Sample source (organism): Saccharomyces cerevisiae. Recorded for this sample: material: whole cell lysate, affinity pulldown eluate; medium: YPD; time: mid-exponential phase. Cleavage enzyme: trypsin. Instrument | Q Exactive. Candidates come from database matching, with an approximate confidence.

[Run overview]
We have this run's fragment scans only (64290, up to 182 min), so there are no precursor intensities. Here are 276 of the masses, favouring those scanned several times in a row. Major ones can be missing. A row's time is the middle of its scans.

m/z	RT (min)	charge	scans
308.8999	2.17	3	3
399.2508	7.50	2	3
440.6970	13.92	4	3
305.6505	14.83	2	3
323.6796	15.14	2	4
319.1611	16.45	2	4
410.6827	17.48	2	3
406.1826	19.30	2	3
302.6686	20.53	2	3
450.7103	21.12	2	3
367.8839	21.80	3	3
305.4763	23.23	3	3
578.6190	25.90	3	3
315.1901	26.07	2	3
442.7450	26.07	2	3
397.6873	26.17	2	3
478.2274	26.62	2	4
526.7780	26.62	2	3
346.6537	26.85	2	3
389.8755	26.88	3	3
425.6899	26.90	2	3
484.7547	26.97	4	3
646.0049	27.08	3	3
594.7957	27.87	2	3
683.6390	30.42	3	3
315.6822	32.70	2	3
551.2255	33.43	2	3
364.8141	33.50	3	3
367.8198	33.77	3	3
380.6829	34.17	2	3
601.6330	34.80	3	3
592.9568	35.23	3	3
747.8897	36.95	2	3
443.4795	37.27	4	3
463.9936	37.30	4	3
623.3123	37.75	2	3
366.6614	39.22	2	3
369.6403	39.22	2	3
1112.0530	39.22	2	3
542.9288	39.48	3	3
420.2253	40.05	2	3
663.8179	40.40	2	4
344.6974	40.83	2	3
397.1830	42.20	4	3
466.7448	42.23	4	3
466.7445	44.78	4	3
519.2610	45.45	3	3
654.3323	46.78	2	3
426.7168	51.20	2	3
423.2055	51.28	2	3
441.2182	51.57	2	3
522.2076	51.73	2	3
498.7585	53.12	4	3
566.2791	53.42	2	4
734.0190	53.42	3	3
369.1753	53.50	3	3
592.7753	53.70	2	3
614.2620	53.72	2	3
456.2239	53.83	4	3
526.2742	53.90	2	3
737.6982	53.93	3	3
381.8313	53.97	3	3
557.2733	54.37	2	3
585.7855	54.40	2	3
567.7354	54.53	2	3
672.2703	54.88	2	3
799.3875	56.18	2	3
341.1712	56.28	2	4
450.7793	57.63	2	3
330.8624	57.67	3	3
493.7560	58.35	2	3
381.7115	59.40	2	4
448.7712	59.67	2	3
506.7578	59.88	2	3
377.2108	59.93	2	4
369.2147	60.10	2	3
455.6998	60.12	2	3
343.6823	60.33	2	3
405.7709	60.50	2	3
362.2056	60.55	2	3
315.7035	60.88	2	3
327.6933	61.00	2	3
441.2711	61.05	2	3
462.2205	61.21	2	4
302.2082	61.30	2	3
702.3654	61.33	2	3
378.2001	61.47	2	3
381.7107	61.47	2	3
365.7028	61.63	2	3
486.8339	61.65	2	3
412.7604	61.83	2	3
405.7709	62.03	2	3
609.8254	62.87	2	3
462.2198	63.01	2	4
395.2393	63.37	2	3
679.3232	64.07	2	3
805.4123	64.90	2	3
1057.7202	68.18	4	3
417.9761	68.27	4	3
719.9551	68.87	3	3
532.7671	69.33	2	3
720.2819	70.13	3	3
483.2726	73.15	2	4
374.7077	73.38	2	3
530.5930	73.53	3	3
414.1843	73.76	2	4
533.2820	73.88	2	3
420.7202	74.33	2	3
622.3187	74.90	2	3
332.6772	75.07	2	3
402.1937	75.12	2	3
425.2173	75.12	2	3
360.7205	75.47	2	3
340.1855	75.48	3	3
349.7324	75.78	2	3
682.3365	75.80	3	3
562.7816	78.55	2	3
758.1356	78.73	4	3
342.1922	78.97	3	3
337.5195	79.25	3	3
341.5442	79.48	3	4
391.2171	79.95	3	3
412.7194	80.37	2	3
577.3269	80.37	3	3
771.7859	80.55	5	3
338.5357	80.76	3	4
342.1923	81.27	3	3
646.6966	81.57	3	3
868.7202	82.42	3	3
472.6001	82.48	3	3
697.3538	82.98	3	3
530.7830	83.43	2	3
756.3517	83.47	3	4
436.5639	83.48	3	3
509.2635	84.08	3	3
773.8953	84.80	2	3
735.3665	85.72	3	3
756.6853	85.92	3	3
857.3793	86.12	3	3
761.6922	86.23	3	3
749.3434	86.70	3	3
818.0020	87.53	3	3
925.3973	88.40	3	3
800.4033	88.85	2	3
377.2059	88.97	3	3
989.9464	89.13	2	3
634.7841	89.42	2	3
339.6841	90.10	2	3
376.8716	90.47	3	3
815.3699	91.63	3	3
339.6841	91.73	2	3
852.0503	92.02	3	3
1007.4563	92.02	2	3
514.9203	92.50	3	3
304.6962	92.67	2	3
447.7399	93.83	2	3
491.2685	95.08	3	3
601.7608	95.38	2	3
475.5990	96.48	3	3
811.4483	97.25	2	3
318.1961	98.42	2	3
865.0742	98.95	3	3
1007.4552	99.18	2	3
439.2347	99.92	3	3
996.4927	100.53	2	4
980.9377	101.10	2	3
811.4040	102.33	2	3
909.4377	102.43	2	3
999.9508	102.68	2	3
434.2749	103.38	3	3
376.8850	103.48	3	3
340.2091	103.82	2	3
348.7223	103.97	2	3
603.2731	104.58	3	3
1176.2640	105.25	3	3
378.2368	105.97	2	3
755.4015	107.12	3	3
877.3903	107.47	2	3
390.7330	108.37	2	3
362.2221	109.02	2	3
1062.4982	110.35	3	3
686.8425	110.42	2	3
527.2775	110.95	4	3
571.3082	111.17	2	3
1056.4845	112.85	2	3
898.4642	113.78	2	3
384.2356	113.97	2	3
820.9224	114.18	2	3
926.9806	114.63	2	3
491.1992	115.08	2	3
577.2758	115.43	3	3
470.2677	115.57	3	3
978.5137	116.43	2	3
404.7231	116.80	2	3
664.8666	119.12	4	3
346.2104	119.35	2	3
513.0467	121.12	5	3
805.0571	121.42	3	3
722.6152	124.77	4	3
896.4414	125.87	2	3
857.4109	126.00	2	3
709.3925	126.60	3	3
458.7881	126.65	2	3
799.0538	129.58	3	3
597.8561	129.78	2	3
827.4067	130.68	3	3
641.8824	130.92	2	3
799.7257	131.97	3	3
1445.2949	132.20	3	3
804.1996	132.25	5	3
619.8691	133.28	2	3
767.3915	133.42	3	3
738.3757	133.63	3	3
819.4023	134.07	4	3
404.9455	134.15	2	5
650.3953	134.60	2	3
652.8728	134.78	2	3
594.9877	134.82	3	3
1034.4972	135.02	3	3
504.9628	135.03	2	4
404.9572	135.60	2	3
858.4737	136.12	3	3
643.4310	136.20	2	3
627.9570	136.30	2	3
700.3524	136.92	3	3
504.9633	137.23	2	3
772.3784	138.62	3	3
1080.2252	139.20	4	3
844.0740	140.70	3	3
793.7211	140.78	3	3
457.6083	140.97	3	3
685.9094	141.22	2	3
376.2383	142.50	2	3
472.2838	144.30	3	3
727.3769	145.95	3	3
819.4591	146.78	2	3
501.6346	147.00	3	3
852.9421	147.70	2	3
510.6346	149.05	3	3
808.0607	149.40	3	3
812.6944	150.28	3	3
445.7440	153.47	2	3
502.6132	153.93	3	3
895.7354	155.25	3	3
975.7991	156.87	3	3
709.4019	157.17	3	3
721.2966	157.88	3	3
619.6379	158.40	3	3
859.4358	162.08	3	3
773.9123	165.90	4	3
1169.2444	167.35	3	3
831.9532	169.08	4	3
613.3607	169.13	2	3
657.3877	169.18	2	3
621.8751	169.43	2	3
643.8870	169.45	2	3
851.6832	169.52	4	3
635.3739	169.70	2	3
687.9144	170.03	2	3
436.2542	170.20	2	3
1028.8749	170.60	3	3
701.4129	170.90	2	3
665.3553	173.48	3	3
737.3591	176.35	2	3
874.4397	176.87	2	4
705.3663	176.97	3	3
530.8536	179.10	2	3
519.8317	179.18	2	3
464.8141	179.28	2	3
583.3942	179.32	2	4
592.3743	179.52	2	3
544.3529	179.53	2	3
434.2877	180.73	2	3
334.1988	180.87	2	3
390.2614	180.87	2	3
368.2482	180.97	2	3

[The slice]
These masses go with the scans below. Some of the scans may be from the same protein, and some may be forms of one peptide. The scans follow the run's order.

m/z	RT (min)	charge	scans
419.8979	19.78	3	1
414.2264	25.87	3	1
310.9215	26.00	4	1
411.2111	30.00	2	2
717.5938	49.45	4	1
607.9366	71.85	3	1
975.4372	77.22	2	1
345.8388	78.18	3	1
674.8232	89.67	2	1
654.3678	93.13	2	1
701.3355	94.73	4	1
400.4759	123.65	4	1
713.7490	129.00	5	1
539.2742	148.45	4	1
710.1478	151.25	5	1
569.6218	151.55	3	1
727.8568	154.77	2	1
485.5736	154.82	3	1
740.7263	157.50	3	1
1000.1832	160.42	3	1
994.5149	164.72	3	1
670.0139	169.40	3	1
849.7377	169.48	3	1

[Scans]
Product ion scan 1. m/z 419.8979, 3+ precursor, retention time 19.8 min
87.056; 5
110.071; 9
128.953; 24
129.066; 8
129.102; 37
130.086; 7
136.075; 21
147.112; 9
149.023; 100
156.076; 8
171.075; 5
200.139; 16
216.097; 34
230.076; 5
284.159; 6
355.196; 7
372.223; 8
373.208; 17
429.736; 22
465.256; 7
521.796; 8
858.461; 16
Match: TNLAN(+0.98)NKKPEK
ID confidence: 0.80
Could also be: TNLANN(+0.98)KKPEK (prob. 0.15)
Same sequence; the site is what is uncertain.
Protein: Protein GVP36 (GVP36, P40531)
Labelled peaks for the leading candidate:
* 87.06 = Imm-N
* 129.10 = y_1-H2O
* 130.09 = y_1-NH3
* 147.11 = y_1
* 216.10 = b_2
* 355.20 = y_3-H2O
* 372.22 = y_6²⁺
* 373.21 = y_3
* 429.74 = y_7²⁺
* 465.26 = y_8²⁺
* 521.80 = y_9²⁺
* 858.46 = y_7

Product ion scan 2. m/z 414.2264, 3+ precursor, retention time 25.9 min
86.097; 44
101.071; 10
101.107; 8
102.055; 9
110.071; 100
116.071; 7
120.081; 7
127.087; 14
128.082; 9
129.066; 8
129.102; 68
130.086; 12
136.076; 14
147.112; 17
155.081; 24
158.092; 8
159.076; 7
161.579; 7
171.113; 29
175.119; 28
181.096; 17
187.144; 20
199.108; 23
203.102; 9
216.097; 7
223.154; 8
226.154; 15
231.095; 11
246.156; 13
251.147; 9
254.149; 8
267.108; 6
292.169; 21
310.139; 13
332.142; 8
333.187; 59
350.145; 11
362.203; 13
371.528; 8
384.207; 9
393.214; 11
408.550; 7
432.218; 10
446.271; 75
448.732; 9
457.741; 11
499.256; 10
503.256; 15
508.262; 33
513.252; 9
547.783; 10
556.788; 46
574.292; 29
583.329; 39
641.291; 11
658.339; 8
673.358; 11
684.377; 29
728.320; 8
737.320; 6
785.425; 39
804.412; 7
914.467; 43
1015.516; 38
Match: KPTETTHLSAR
ID confidence: 0.99
Protein: Ergosterol biosynthetic protein 28 (ERG28, P40030)
Labelled peaks:
* 86.10 = Imm-L/I
* 101.11 = a_1
* 102.06 = Imm-E
* 110.07 = Imm-H
* 158.09 = y_1-NH3
* 159.08 = internal-SA
* 171.11 = internal-PT-CO
* 175.12 = y_1
* 181.10 = internal-PT-H2O
* 199.11 = internal-PT
* 203.10 = internal-TT
* 226.15 = b_2
* 246.16 = y_2
* 292.17 = y_5²⁺
* 332.14 = internal-TET
* 333.19 = y_3
* 371.53 = y_10³⁺
* 384.21 = y_7-H2O²⁺
* 393.21 = y_7²⁺
* 408.55 = precursor-NH3³⁺
* 446.27 = y_4
* 448.73 = y_8-H2O²⁺
* 457.74 = y_8²⁺
* 499.26 = y_9-H2O²⁺
* 508.26 = y_9²⁺
* 547.78 = y_10-H2O²⁺
* 556.79 = y_10²⁺
* 583.33 = y_5
* 658.34 = b_6
* 684.38 = y_6
* 785.43 = y_7
* 914.47 = y_8
* 1015.52 = y_9

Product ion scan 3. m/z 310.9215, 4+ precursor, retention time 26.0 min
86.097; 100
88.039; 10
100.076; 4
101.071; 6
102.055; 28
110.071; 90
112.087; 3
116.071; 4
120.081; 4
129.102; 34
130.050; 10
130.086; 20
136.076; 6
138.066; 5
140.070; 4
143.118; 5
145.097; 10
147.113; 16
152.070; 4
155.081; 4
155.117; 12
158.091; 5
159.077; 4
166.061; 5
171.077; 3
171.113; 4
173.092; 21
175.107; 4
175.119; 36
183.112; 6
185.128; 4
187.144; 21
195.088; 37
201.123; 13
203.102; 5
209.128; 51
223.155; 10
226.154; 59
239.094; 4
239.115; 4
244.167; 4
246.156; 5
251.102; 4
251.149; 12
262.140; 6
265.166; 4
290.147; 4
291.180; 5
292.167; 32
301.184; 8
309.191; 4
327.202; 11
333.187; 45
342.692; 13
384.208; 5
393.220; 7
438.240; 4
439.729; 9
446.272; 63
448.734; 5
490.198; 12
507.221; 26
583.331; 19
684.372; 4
Same neutral mass as scan 2, at another charge and at about the same time. The peaks in common include that scan's y_1, y_2, y_3, y_4, y_5, y_5²⁺, y_6 and y_7²⁺.
Match: KPTETTHLSAR
ID confidence: 0.99
Protein: Ergosterol biosynthetic protein 28 (ERG28, P40030)
Labelled peaks:
* 86.10 = Imm-L/I
* 102.06 = Imm-E
* 110.07 = Imm-H
* 112.09 = Imm-R-NH3
* 158.09 = y_1-NH3
* 159.08 = internal-SA
* 175.11 = internal-TT-CO
* 175.12 = y_1
* 183.11 = internal-LS-H2O
* 201.12 = internal-LS
* 203.10 = internal-TT
* 209.13 = b_2-NH3
* 223.16 = internal-HL-CO
* 226.15 = b_2
* 239.12 = internal-TH
* 246.16 = y_2
* 251.15 = internal-HL
* 292.17 = y_5²⁺
* 309.19 = b_3-H2O
* 327.20 = b_3
* 333.19 = y_3
* 342.69 = y_6²⁺
* 384.21 = y_7-H2O²⁺
* 393.22 = y_7²⁺
* 446.27 = y_4
* 448.73 = y_8-H2O²⁺
* 583.33 = y_5
* 684.37 = y_6

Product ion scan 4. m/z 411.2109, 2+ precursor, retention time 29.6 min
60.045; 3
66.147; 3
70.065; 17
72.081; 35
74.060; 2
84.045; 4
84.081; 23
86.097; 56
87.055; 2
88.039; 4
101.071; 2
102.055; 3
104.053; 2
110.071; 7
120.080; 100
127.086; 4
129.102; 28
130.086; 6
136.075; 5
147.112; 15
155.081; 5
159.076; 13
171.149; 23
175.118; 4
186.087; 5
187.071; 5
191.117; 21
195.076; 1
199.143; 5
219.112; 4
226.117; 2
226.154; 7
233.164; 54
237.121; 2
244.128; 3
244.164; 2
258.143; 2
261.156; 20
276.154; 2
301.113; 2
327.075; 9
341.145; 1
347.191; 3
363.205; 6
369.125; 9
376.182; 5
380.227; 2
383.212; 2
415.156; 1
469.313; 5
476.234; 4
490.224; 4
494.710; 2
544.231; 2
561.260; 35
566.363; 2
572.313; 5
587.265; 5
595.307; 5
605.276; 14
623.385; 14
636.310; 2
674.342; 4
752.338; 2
Match: FIANDNK
ID confidence: 0.95
Protein: Glutamate 5-kinase (PRO1, P32264) (or a close relative)
Labelled peaks:
* 84.08 = Imm-K-NH3
* 86.10 = Imm-L/I
* 87.06 = Imm-N
* 88.04 = Imm-D
* 120.08 = Imm-F
* 129.10 = y_1-H2O
* 130.09 = y_1-NH3
* 147.11 = y_1
* 186.09 = internal-AN
* 233.16 = a_2
* 244.13 = y_2-NH3
* 261.16 = b_2
* 301.11 = internal-AND
* 376.18 = y_3
* 415.16 = internal-ANDN
* 490.22 = y_4
* 544.23 = b_5-NH3
* 561.26 = b_5
* 674.34 = y_6

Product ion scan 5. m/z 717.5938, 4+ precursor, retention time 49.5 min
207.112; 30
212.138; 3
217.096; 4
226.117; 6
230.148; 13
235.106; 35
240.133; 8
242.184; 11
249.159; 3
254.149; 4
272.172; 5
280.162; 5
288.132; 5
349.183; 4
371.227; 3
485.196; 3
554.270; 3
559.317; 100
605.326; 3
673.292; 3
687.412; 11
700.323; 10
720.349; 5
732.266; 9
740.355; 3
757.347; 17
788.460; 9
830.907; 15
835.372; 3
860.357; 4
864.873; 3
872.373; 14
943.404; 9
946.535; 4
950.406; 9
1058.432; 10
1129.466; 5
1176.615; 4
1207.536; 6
Match: AYIKEDDDEKPQSGDETSATKPLSSR
ID confidence: 0.90
Protein: Glutathione transferase 3 (GTT3, P39996)
Labelled peaks:
* 207.11 = a_2
* 212.14 = internal-TK-H2O
* 217.10 = b_2-H2O
* 226.12 = internal-PQ
* 230.15 = internal-TK
* 235.11 = b_2
* 242.18 = internal-IK
* 280.16 = y_5²⁺
* 349.18 = y_3
* 371.23 = internal-IKE
* 485.20 = internal-PQSGD
* 554.27 = y_16³⁺
* 559.32 = y_5
* 605.33 = b_5
* 687.41 = y_6
* 720.35 = b_6
* 788.46 = y_7
* 830.91 = y_16²⁺
* 835.37 = b_7
* 946.54 = y_9
* 950.41 = b_8
* 1176.62 = y_11
* 1207.54 = b_10

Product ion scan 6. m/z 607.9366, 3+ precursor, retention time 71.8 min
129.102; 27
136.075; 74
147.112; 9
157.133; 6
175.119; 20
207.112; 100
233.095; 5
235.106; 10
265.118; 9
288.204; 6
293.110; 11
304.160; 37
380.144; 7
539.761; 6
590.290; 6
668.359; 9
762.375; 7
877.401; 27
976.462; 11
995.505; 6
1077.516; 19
Match: SFYESMTVDQSKDER
ID confidence: 0.99
Protein: Glutathione transferase 3 (GTT3, P39996)
Labelled peaks:
* 136.08 = Imm-Y
* 175.12 = y_1
* 207.11 = a_2
* 233.10 = internal-MT
* 235.11 = b_2
* 265.12 = internal-YE-CO
* 293.11 = internal-YE
* 304.16 = y_2
* 380.14 = internal-YES
* 762.38 = y_6
* 877.40 = y_7
* 976.46 = y_8
* 1077.52 = y_9

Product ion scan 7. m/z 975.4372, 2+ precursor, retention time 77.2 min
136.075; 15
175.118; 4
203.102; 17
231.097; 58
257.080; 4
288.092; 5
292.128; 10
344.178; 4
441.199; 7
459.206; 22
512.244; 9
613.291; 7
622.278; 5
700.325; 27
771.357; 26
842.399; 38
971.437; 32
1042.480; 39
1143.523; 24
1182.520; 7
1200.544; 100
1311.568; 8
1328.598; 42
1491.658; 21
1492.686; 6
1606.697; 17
Match: TELDYQGTAEAASTSYSR
ID confidence: 0.99
Protein: Protein ORM1 (ORM1, P53224)
Labelled peaks:
* 136.08 = Imm-Y
* 175.12 = y_1
* 203.10 = a_2
* 231.10 = b_2
* 292.13 = internal-YQ
* 344.18 = b_3
* 441.20 = b_4-H2O
* 459.21 = b_4
* 512.24 = y_4
* 613.29 = y_5
* 622.28 = b_5
* 700.33 = y_6
* 771.36 = y_7
* 842.40 = y_8
* 971.44 = y_9
* 1042.48 = y_10
* 1143.52 = y_11
* 1182.52 = y_12-H2O
* 1200.54 = y_12
* 1311.57 = y_13-NH3
* 1328.60 = y_13
* 1491.66 = y_14
* 1606.70 = y_15

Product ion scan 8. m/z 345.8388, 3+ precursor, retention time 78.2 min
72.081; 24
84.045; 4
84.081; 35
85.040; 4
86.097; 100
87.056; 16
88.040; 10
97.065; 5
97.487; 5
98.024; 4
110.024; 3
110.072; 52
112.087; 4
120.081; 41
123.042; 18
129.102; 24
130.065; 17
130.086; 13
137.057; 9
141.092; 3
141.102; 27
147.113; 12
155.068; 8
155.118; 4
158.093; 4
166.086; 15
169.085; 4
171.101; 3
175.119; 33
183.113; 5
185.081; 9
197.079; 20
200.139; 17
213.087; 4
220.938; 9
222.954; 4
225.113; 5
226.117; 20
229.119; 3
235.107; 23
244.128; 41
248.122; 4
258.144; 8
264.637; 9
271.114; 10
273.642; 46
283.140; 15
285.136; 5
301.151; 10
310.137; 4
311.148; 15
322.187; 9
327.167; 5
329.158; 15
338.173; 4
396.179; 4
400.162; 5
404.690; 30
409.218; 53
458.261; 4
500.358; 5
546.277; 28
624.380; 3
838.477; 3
Match: NIDFHSFR
ID confidence: 0.99
Protein: Glutathione transferase 3 (GTT3, P39996)
Labelled peaks:
* 86.10 = Imm-L/I
* 87.06 = a_1
* 88.04 = Imm-D
* 110.07 = Imm-H
* 112.09 = Imm-R-NH3
* 120.08 = Imm-F
* 158.09 = y_1-NH3
* 175.12 = y_1
* 200.14 = a_2
* 229.12 = internal-ID
* 235.11 = internal-SF
* 264.64 = y_4-H2O²⁺
* 273.64 = y_4²⁺
* 285.14 = internal-FH
* 322.19 = y_2
* 338.17 = y_5-H2O²⁺
* 396.18 = y_6-NH3²⁺
* 400.16 = internal-DFH
* 404.69 = y_6²⁺
* 409.22 = y_3
* 546.28 = y_4

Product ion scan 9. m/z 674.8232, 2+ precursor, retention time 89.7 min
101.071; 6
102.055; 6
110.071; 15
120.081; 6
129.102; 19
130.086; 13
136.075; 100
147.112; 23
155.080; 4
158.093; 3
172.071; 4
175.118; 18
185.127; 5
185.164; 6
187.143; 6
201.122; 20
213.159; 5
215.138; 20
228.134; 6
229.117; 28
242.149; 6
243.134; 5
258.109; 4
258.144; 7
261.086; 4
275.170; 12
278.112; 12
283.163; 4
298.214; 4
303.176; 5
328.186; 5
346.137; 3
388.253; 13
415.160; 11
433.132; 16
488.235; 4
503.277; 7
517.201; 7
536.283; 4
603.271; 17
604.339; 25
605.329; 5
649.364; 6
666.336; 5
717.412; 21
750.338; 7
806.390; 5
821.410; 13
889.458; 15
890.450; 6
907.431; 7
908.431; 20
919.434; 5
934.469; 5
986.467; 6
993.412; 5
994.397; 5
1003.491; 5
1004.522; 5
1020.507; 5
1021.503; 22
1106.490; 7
Match: (-17.03)-QAYNGDLTDLQK
ID confidence: 0.99
Protein: Glutamate 5-kinase (PRO1, P32264)
Labelled peaks:
* 101.07 = Imm-Q
* 129.10 = y_1-H2O
* 130.09 = y_1-NH3
* 136.08 = Imm-Y
* 147.11 = y_1
* 155.08 = a_2
* 258.14 = y_2-NH3
* 275.17 = y_2
* 346.14 = b_3
* 388.25 = y_3
* 503.28 = y_4
* 517.20 = b_5
* 717.41 = y_6
* 889.46 = y_8
* 986.47 = y_9-NH3
* 1003.49 = y_9

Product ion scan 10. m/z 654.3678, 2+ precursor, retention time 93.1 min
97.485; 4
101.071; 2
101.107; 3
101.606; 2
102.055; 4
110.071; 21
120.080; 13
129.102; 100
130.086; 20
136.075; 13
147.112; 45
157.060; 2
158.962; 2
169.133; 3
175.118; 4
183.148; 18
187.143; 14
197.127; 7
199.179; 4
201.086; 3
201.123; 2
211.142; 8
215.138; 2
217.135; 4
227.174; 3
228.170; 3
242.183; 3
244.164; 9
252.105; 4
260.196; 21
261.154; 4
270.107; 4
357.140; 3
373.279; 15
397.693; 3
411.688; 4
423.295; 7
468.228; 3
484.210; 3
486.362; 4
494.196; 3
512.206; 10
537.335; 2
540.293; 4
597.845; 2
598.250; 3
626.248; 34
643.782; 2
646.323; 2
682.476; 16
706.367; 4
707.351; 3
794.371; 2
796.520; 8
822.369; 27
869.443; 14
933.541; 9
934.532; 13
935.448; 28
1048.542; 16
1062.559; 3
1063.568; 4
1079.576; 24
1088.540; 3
Match: (+42.01)-ASSSHNPVILLK
ID confidence: 0.99
Protein: Elongator complex protein 5 (IKI1, P38874)
Labelled peaks:
* 101.11 = Imm-K
* 110.07 = Imm-H
* 129.10 = y_1-H2O
* 130.09 = y_1-NH3
* 147.11 = y_1
* 169.13 = internal-PV-CO
* 197.13 = internal-PV
* 199.18 = internal-IL-CO
* 201.09 = b_2
* 227.17 = internal-IL
* 242.18 = y_2-H2O
* 252.11 = internal-HN
* 260.20 = y_2
* 270.11 = b_3-H2O
* 357.14 = b_4-H2O
* 373.28 = y_3
* 411.69 = b_8²⁺
* 423.30 = internal-PVIL
* 468.23 = b_9²⁺
* 484.21 = a_5
* 486.36 = y_4
* 494.20 = b_5-H2O
* 512.21 = b_5
* 597.85 = y_11²⁺
* 598.25 = a_6
* 626.25 = b_6
* 682.48 = y_6
* 794.37 = a_8
* 796.52 = y_7
* 822.37 = b_8
* 935.45 = b_9
* 1048.54 = b_10

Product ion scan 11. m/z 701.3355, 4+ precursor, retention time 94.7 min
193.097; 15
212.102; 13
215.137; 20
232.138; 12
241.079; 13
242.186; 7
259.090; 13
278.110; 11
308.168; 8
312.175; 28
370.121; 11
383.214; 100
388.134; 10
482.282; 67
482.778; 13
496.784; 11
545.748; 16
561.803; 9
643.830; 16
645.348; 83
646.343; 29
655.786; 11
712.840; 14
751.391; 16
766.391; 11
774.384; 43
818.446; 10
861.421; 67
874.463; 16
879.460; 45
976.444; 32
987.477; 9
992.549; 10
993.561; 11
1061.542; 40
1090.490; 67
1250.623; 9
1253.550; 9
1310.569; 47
Match: IKGLHSDQIEEELGYNDSEYVAHR
ID confidence: 0.99
Protein: Glutamate 5-kinase (PRO1, P32264)
Labelled peaks:
* 241.08 = internal-EE-H2O
* 242.19 = b_2
* 259.09 = internal-EE
* 308.17 = internal-GLH
* 312.18 = y_2
* 370.12 = internal-EEE-H2O
* 383.21 = y_3
* 388.13 = internal-EEE
* 482.28 = y_4
* 496.78 = b_9²⁺
* 545.75 = y_9²⁺
* 645.35 = y_5
* 655.79 = y_11²⁺
* 766.39 = b_14-H2O²⁺
* 774.38 = y_6
* 861.42 = y_7
* 879.46 = b_8
* 976.44 = y_8
* 992.55 = b_9
* 993.56 = b_9 M+1
* 1090.49 = y_9
* 1250.62 = b_11
* 1253.55 = y_10
* 1310.57 = y_11

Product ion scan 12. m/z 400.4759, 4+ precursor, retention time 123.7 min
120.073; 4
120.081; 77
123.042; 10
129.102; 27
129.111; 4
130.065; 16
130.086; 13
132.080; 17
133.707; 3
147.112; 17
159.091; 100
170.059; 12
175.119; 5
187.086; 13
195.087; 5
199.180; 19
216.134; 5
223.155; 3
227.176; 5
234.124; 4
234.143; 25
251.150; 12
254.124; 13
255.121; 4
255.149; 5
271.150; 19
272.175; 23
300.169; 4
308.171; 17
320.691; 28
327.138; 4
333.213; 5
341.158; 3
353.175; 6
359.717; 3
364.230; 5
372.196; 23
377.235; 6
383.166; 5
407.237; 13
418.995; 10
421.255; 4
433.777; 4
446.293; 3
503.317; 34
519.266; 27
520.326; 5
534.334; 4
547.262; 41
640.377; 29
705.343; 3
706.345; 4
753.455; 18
Match: NREFWILHGLVSK
ID confidence: 0.99
Protein: Glutamate 5-kinase (PRO1, P32264)
Labelled peaks:
* 120.08 = Imm-F
* 129.10 = y_1-H2O
* 130.09 = y_1-NH3
* 147.11 = y_1
* 159.09 = Imm-W
* 195.09 = internal-HG
* 199.18 = internal-IL-CO
* 216.13 = y_2-H2O
* 223.16 = internal-LH-CO
* 227.18 = internal-IL
* 234.14 = y_2
* 251.15 = internal-LH
* 254.12 = b_2-NH3
* 271.15 = b_2
* 272.18 = internal-WI-CO
* 300.17 = internal-WI
* 308.17 = internal-LHG
* 320.69 = y_6²⁺
* 333.21 = y_3
* 364.23 = internal-ILH
* 372.20 = a_3
* 377.24 = y_7²⁺
* 383.17 = b_3-NH3
* 407.24 = internal-HGLV
* 421.26 = internal-ILHG
* 433.78 = y_8²⁺
* 446.29 = y_4
* 503.32 = y_5
* 519.27 = a_4
* 547.26 = b_4
* 640.38 = y_6
* 753.46 = y_7

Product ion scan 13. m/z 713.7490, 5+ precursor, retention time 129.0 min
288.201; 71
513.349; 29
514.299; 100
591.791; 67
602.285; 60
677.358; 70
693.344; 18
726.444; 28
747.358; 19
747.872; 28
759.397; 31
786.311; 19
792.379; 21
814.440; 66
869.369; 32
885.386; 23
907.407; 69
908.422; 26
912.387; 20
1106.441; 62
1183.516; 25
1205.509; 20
Match: KSDM(+15.99)IDYLESHLNHLEKPVDFKDDYPELR at M+2
ID confidence: 0.80
Could also be: KSDM(+15.99)IDYLESHLN(+0.98)HLEKPVDFKDDYPELR at M+1 (prob. 0.10)
Either deamidation, or the instrument picked a heavier isotope.
Protein: Glutathione transferase 3 (GTT3, P39996)
Labelled peaks for the leading candidate:
* 288.20 = y_2
* 514.30 = y_4
* 591.79 = y_9²⁺
* 677.36 = y_5
* 747.36 = y_12²⁺
* 792.38 = y_6
* 869.37 = b_7
* 907.41 = y_7

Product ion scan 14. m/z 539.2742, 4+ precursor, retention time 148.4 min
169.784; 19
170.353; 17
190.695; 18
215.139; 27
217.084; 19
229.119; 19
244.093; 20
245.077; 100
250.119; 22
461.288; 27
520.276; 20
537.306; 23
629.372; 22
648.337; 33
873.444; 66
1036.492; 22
Match: KYLDQIDELYEDFHVVK
ID confidence: 0.90
Protein: ATPase GET3 (GET3, Q12154)
Labelled peaks:
* 520.28 = b_4
* 629.37 = y_5
* 648.34 = b_5
* 873.44 = y_7
* 1036.49 = y_8

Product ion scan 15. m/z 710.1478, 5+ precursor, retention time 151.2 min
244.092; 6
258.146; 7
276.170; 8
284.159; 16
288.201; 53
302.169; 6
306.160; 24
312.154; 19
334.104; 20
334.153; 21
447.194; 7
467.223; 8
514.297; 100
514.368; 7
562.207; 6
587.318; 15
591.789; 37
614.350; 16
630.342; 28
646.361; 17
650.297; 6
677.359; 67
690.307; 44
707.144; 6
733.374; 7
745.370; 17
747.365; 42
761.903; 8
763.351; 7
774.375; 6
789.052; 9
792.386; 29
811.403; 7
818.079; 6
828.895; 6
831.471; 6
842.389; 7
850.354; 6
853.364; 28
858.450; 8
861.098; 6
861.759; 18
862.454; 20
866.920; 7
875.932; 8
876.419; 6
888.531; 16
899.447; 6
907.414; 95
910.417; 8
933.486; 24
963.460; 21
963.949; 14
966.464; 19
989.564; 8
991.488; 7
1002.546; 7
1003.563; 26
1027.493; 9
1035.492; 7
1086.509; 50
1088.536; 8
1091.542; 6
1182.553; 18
Match: KSDMIDYLESHLNHLEKPVDFKDDYPELR
ID confidence: 0.99
Protein: Glutathione transferase 3 (GTT3, P39996)
Labelled peaks:
* 258.15 = internal-EK
* 276.17 = internal-FK
* 288.20 = y_2
* 312.15 = internal-PVD
* 334.10 = internal-SDM
* 467.22 = internal-LESH
* 514.30 = y_4
* 587.32 = internal-PVDFK
* 591.79 = y_9²⁺
* 677.36 = y_5
* 690.31 = b_6
* 747.37 = y_12²⁺
* 774.38 = y_6-H2O
* 789.05 = b_20³⁺
* 792.39 = y_6
* 811.40 = y_13²⁺
* 818.08 = y_20³⁺
* 842.39 = b_14²⁺
* 853.36 = b_7
* 861.10 = y_21³⁺
* 866.92 = y_14-H2O²⁺
* 875.93 = y_14²⁺
* 907.41 = y_7
* 963.46 = b_16²⁺
* 966.46 = b_8
* 991.49 = y_24³⁺
* 1027.49 = b_17²⁺
* 1035.49 = y_8

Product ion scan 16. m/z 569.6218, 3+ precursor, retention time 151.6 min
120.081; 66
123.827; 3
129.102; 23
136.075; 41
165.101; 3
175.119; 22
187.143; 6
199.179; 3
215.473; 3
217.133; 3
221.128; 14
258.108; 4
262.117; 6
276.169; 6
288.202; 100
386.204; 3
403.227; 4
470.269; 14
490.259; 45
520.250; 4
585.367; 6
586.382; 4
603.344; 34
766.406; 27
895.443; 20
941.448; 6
Match: FKFNFQEYLSDIR
ID confidence: 0.99
Protein: Glutathione transferase 3 (GTT3, P39996)
Labelled peaks:
* 120.08 = Imm-F
* 136.08 = Imm-Y
* 175.12 = y_1
* 258.11 = internal-QE
* 262.12 = internal-FN
* 276.17 = b_2
* 288.20 = y_2
* 386.20 = y_3-NH3
* 403.23 = y_3
* 490.26 = y_4
* 520.25 = b_4-NH3
* 603.34 = y_5
* 766.41 = y_6
* 895.44 = y_7
* 941.45 = b_7

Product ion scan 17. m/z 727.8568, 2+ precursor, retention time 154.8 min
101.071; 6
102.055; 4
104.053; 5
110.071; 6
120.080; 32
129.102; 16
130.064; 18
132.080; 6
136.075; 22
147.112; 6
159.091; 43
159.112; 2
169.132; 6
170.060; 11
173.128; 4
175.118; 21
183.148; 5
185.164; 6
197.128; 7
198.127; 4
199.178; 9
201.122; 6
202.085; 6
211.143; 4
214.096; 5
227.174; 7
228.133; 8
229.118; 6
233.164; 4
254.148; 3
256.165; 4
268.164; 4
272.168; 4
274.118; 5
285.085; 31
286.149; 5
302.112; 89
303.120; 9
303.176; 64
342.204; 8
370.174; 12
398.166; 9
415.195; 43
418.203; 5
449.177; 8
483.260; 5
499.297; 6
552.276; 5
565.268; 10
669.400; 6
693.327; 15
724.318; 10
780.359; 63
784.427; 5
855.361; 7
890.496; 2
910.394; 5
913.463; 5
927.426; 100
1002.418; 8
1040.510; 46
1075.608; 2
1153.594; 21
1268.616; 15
Match: WDLLFSQFDQR
ID confidence: 0.99
Protein: Glutamate 5-kinase (PRO1, P32264)
Labelled peaks:
* 101.07 = Imm-Q
* 120.08 = Imm-F
* 159.09 = Imm-W
* 175.12 = y_1
* 199.18 = internal-LL-CO
* 201.12 = internal-DL-CO
* 227.17 = internal-LL
* 229.12 = internal-DL
* 274.12 = a_2
* 286.15 = y_2-NH3
* 302.11 = b_2
* 303.18 = y_2
* 415.20 = b_3
* 418.20 = y_3
* 565.27 = y_4
* 693.33 = y_5
* 780.36 = y_6
* 910.39 = y_7-NH3
* 927.43 = y_7
* 1040.51 = y_8
* 1153.59 = y_9
* 1268.62 = y_10

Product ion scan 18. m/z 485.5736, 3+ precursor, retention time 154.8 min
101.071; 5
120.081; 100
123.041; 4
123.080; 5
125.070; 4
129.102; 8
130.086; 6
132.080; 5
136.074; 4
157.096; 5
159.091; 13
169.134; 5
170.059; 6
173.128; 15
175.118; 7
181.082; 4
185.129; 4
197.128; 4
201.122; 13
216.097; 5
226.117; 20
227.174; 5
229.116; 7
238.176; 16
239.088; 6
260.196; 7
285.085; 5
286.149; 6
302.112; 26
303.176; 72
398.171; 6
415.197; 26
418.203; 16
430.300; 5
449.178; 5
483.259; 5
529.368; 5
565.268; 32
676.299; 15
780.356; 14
The same neutral mass as scan 17, at another charge and at about the same time. Recurring here: that scan's b_2, b_3, y_1, y_2, y_3, y_4 and y_6.
Match: WDLLFSQFDQR
ID confidence: 0.99
Protein: Glutamate 5-kinase (PRO1, P32264)
Labelled peaks:
* 101.07 = Imm-Q
* 120.08 = Imm-F
* 159.09 = Imm-W
* 175.12 = y_1
* 201.12 = internal-DL-CO
* 216.10 = internal-SQ
* 227.17 = internal-LL
* 229.12 = internal-DL
* 286.15 = y_2-NH3
* 302.11 = b_2
* 303.18 = y_2
* 415.20 = b_3
* 418.20 = y_3
* 565.27 = y_4
* 676.30 = y_5-NH3
* 780.36 = y_6

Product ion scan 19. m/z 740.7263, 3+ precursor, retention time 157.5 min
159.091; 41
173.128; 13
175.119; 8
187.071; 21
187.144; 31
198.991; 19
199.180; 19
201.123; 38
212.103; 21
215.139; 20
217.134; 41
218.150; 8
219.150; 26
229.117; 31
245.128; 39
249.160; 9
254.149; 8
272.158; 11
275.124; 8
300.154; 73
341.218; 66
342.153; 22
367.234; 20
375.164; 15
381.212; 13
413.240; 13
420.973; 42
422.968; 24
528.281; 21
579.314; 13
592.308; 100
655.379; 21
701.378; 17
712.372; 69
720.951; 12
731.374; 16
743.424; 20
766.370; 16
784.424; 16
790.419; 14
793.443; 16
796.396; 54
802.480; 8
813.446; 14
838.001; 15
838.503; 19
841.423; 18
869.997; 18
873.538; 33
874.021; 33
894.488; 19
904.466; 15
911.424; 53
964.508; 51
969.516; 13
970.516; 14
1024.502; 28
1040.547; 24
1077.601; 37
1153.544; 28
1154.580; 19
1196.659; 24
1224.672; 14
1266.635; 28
Match: ADLIDLANKLEIDGFPNYAK
ID confidence: 0.99
Protein: Glutathione transferase 3 (GTT3, P39996)
Labelled peaks:
* 187.07 = b_2
* 201.12 = y_2-NH3
* 218.15 = y_2
* 272.16 = a_3
* 300.15 = b_3
* 375.16 = internal-PNY
* 381.21 = y_3
* 413.24 = b_4
* 592.31 = y_5
* 655.38 = b_12²⁺
* 790.42 = y_14²⁺
* 796.40 = y_7
* 904.47 = y_16²⁺
* 911.42 = y_8
* 1024.50 = y_9
* 1153.54 = y_10
* 1196.66 = b_11
* 1266.64 = y_11

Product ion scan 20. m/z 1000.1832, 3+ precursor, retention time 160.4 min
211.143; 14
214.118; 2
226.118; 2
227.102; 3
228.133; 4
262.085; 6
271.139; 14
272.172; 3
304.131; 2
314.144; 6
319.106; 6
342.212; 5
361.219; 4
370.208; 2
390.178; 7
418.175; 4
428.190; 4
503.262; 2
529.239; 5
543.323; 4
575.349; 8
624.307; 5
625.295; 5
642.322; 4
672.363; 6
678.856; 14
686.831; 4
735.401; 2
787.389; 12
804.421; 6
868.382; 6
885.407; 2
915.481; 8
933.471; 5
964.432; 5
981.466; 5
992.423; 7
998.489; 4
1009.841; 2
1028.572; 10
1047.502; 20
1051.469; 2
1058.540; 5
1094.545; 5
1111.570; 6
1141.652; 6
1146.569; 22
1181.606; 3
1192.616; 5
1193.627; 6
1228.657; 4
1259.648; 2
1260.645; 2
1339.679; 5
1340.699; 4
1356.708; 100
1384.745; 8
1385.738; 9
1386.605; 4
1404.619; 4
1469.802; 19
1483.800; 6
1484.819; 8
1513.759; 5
Match: NAQNTINELLNM(+15.99)GVIPIVNENDTLSVR at M+1
ID confidence: 0.99
Protein: Glutamate 5-kinase (PRO1, P32264)
Labelled peaks:
* 211.14 = internal-IP
* 214.12 = internal-VN
* 228.13 = internal-IN
* 262.09 = internal-NM(+15.99)
* 304.13 = internal-M(+15.99)GV
* 314.14 = b_3
* 319.11 = internal-NM(+15.99)G
* 361.22 = y_3
* 418.18 = internal-NM(+15.99)GV
* 428.19 = b_4
* 529.24 = b_5
* 575.35 = y_5
* 624.31 = b_6-H2O
* 625.30 = b_6-NH3
* 642.32 = b_6
* 672.36 = y_6-H2O
* 678.86 = y_12²⁺
* 735.40 = y_13²⁺
* 787.39 = y_7-NH3
* 804.42 = y_7
* 868.38 = b_8-NH3
* 885.41 = b_8
* 933.47 = y_8
* 981.47 = b_9-NH3
* 998.49 = b_9
* 1047.50 = y_9
* 1094.55 = b_10-NH3
* 1111.57 = b_10
* 1146.57 = y_10
* 1259.65 = y_11
* 1260.65 = y_11 M+1
* 1339.68 = y_12-NH3
* 1356.71 = y_12
* 1469.80 = y_13

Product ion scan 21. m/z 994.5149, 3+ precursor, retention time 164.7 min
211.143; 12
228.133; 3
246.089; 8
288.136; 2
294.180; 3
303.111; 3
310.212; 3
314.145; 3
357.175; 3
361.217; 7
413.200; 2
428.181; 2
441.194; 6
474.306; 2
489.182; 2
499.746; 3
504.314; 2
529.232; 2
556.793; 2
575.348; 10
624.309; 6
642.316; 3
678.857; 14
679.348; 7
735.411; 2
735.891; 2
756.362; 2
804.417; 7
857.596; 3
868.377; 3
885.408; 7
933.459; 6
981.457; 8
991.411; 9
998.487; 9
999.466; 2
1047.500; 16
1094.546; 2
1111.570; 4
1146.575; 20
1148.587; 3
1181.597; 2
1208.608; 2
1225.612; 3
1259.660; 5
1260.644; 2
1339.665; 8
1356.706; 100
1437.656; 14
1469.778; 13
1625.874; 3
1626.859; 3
Match: NAQNTINELLNMGVIPIVNENDTLSVR
ID confidence: 0.99
Protein: Glutamate 5-kinase (PRO1, P32264)
Labelled peaks:
* 211.14 = internal-IP
* 228.13 = internal-IN
* 246.09 = internal-NM
* 288.14 = internal-MGV
* 303.11 = internal-NMG
* 310.21 = internal-VIP
* 314.15 = b_3
* 357.18 = internal-INE
* 361.22 = y_3
* 428.18 = b_4
* 474.31 = y_4
* 529.23 = b_5
* 575.35 = y_5
* 624.31 = b_6-H2O
* 642.32 = b_6
* 678.86 = y_12²⁺
* 735.41 = y_13²⁺
* 756.36 = b_7
* 804.42 = y_7
* 868.38 = b_8-NH3
* 885.41 = b_8
* 933.46 = y_8
* 981.46 = b_9-NH3
* 998.49 = b_9
* 1047.50 = y_9
* 1094.55 = b_10-NH3
* 1111.57 = b_10
* 1146.58 = y_10
* 1225.61 = b_11
* 1259.66 = y_11
* 1339.67 = y_12-NH3
* 1356.71 = y_12
* 1469.78 = y_13
* 1625.87 = y_15

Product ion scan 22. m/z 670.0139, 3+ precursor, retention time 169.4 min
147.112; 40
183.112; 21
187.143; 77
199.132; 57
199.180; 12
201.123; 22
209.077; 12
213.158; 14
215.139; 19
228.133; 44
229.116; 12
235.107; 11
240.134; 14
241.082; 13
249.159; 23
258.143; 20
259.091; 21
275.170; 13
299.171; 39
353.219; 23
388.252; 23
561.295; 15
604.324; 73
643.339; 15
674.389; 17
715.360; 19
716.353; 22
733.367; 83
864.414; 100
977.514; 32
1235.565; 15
Match: LNAVYLVEELMETDLQK
ID confidence: 0.99
Protein: Mitogen-activated protein kinase KSS1 (KSS1, P14681)
Labelled peaks:
* 147.11 = y_1
* 201.12 = internal-VE-CO
* 213.16 = internal-LV
* 228.13 = b_2
* 229.12 = internal-VE
* 241.08 = internal-EE-H2O
* 258.14 = y_2-NH3
* 259.09 = internal-EE
* 275.17 = y_2
* 299.17 = b_3
* 388.25 = y_3
* 561.30 = b_5
* 604.32 = y_5
* 674.39 = b_6
* 715.36 = y_6-H2O
* 716.35 = y_6-NH3
* 733.37 = y_6
* 864.41 = y_7
* 977.51 = y_8
* 1235.57 = y_10

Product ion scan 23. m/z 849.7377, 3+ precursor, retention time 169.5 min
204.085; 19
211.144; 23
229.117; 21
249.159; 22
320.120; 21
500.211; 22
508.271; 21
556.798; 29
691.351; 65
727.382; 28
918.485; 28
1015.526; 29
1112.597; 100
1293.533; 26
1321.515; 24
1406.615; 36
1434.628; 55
Match: unidentified

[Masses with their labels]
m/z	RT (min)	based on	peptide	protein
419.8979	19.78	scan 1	TNLAN(+0.98)NKKPEK (site uncertain)	GVP36
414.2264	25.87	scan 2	KPTETTHLSAR	ERG28
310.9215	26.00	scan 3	KPTETTHLSAR	ERG28
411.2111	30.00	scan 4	FIANDNK	PRO1 (or a close relative)
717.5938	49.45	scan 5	AYIKEDDDEKPQSGDETSATKPLSSR	GTT3
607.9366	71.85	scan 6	SFYESMTVDQSKDER	GTT3
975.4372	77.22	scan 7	TELDYQGTAEAASTSYSR	ORM1
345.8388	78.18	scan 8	NIDFHSFR	GTT3
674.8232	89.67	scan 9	(-17.03)-QAYNGDLTDLQK	PRO1
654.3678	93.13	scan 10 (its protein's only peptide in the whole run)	(+42.01)-ASSSHNPVILLK	IKI1 (rests on one peptide)
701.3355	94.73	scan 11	IKGLHSDQIEEELGYNDSEYVAHR	PRO1
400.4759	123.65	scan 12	NREFWILHGLVSK	PRO1
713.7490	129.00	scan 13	KSDM(+15.99)IDYLESHLNHLEKPVDFKDDYPELR at M+2 (uncertain)	GTT3
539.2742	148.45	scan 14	KYLDQIDELYEDFHVVK	GET3
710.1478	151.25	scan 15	KSDMIDYLESHLNHLEKPVDFKDDYPELR	GTT3
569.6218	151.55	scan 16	FKFNFQEYLSDIR	GTT3
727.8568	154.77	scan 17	WDLLFSQFDQR	PRO1
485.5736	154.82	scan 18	WDLLFSQFDQR	PRO1
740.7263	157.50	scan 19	ADLIDLANKLEIDGFPNYAK	GTT3
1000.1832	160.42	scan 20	NAQNTINELLNM(+15.99)GVIPIVNENDTLSVR at M+1	PRO1
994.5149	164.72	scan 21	NAQNTINELLNMGVIPIVNENDTLSVR	PRO1
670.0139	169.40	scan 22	LNAVYLVEELMETDLQK	KSS1
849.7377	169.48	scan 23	no label	-

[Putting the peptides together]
- Scans 4, 9, 11, 12, 17, 18, 20 and 21: 6 peptides of Glutamate 5-kinase (PRO1, P32264). These scans cover residues 93-103, 122-148, 270-281, 298-304, 309-321 and 397-420 of its 428 residues. 1 of the peptides could also come from a close relative.
- Scans 5, 6, 8, 13, 15, 16 and 19: 6 peptides of Glutathione transferase 3 (GTT3, P39996). These scans cover residues 13-76, 104-129, 158-170 and 295-302 of its 337 residues.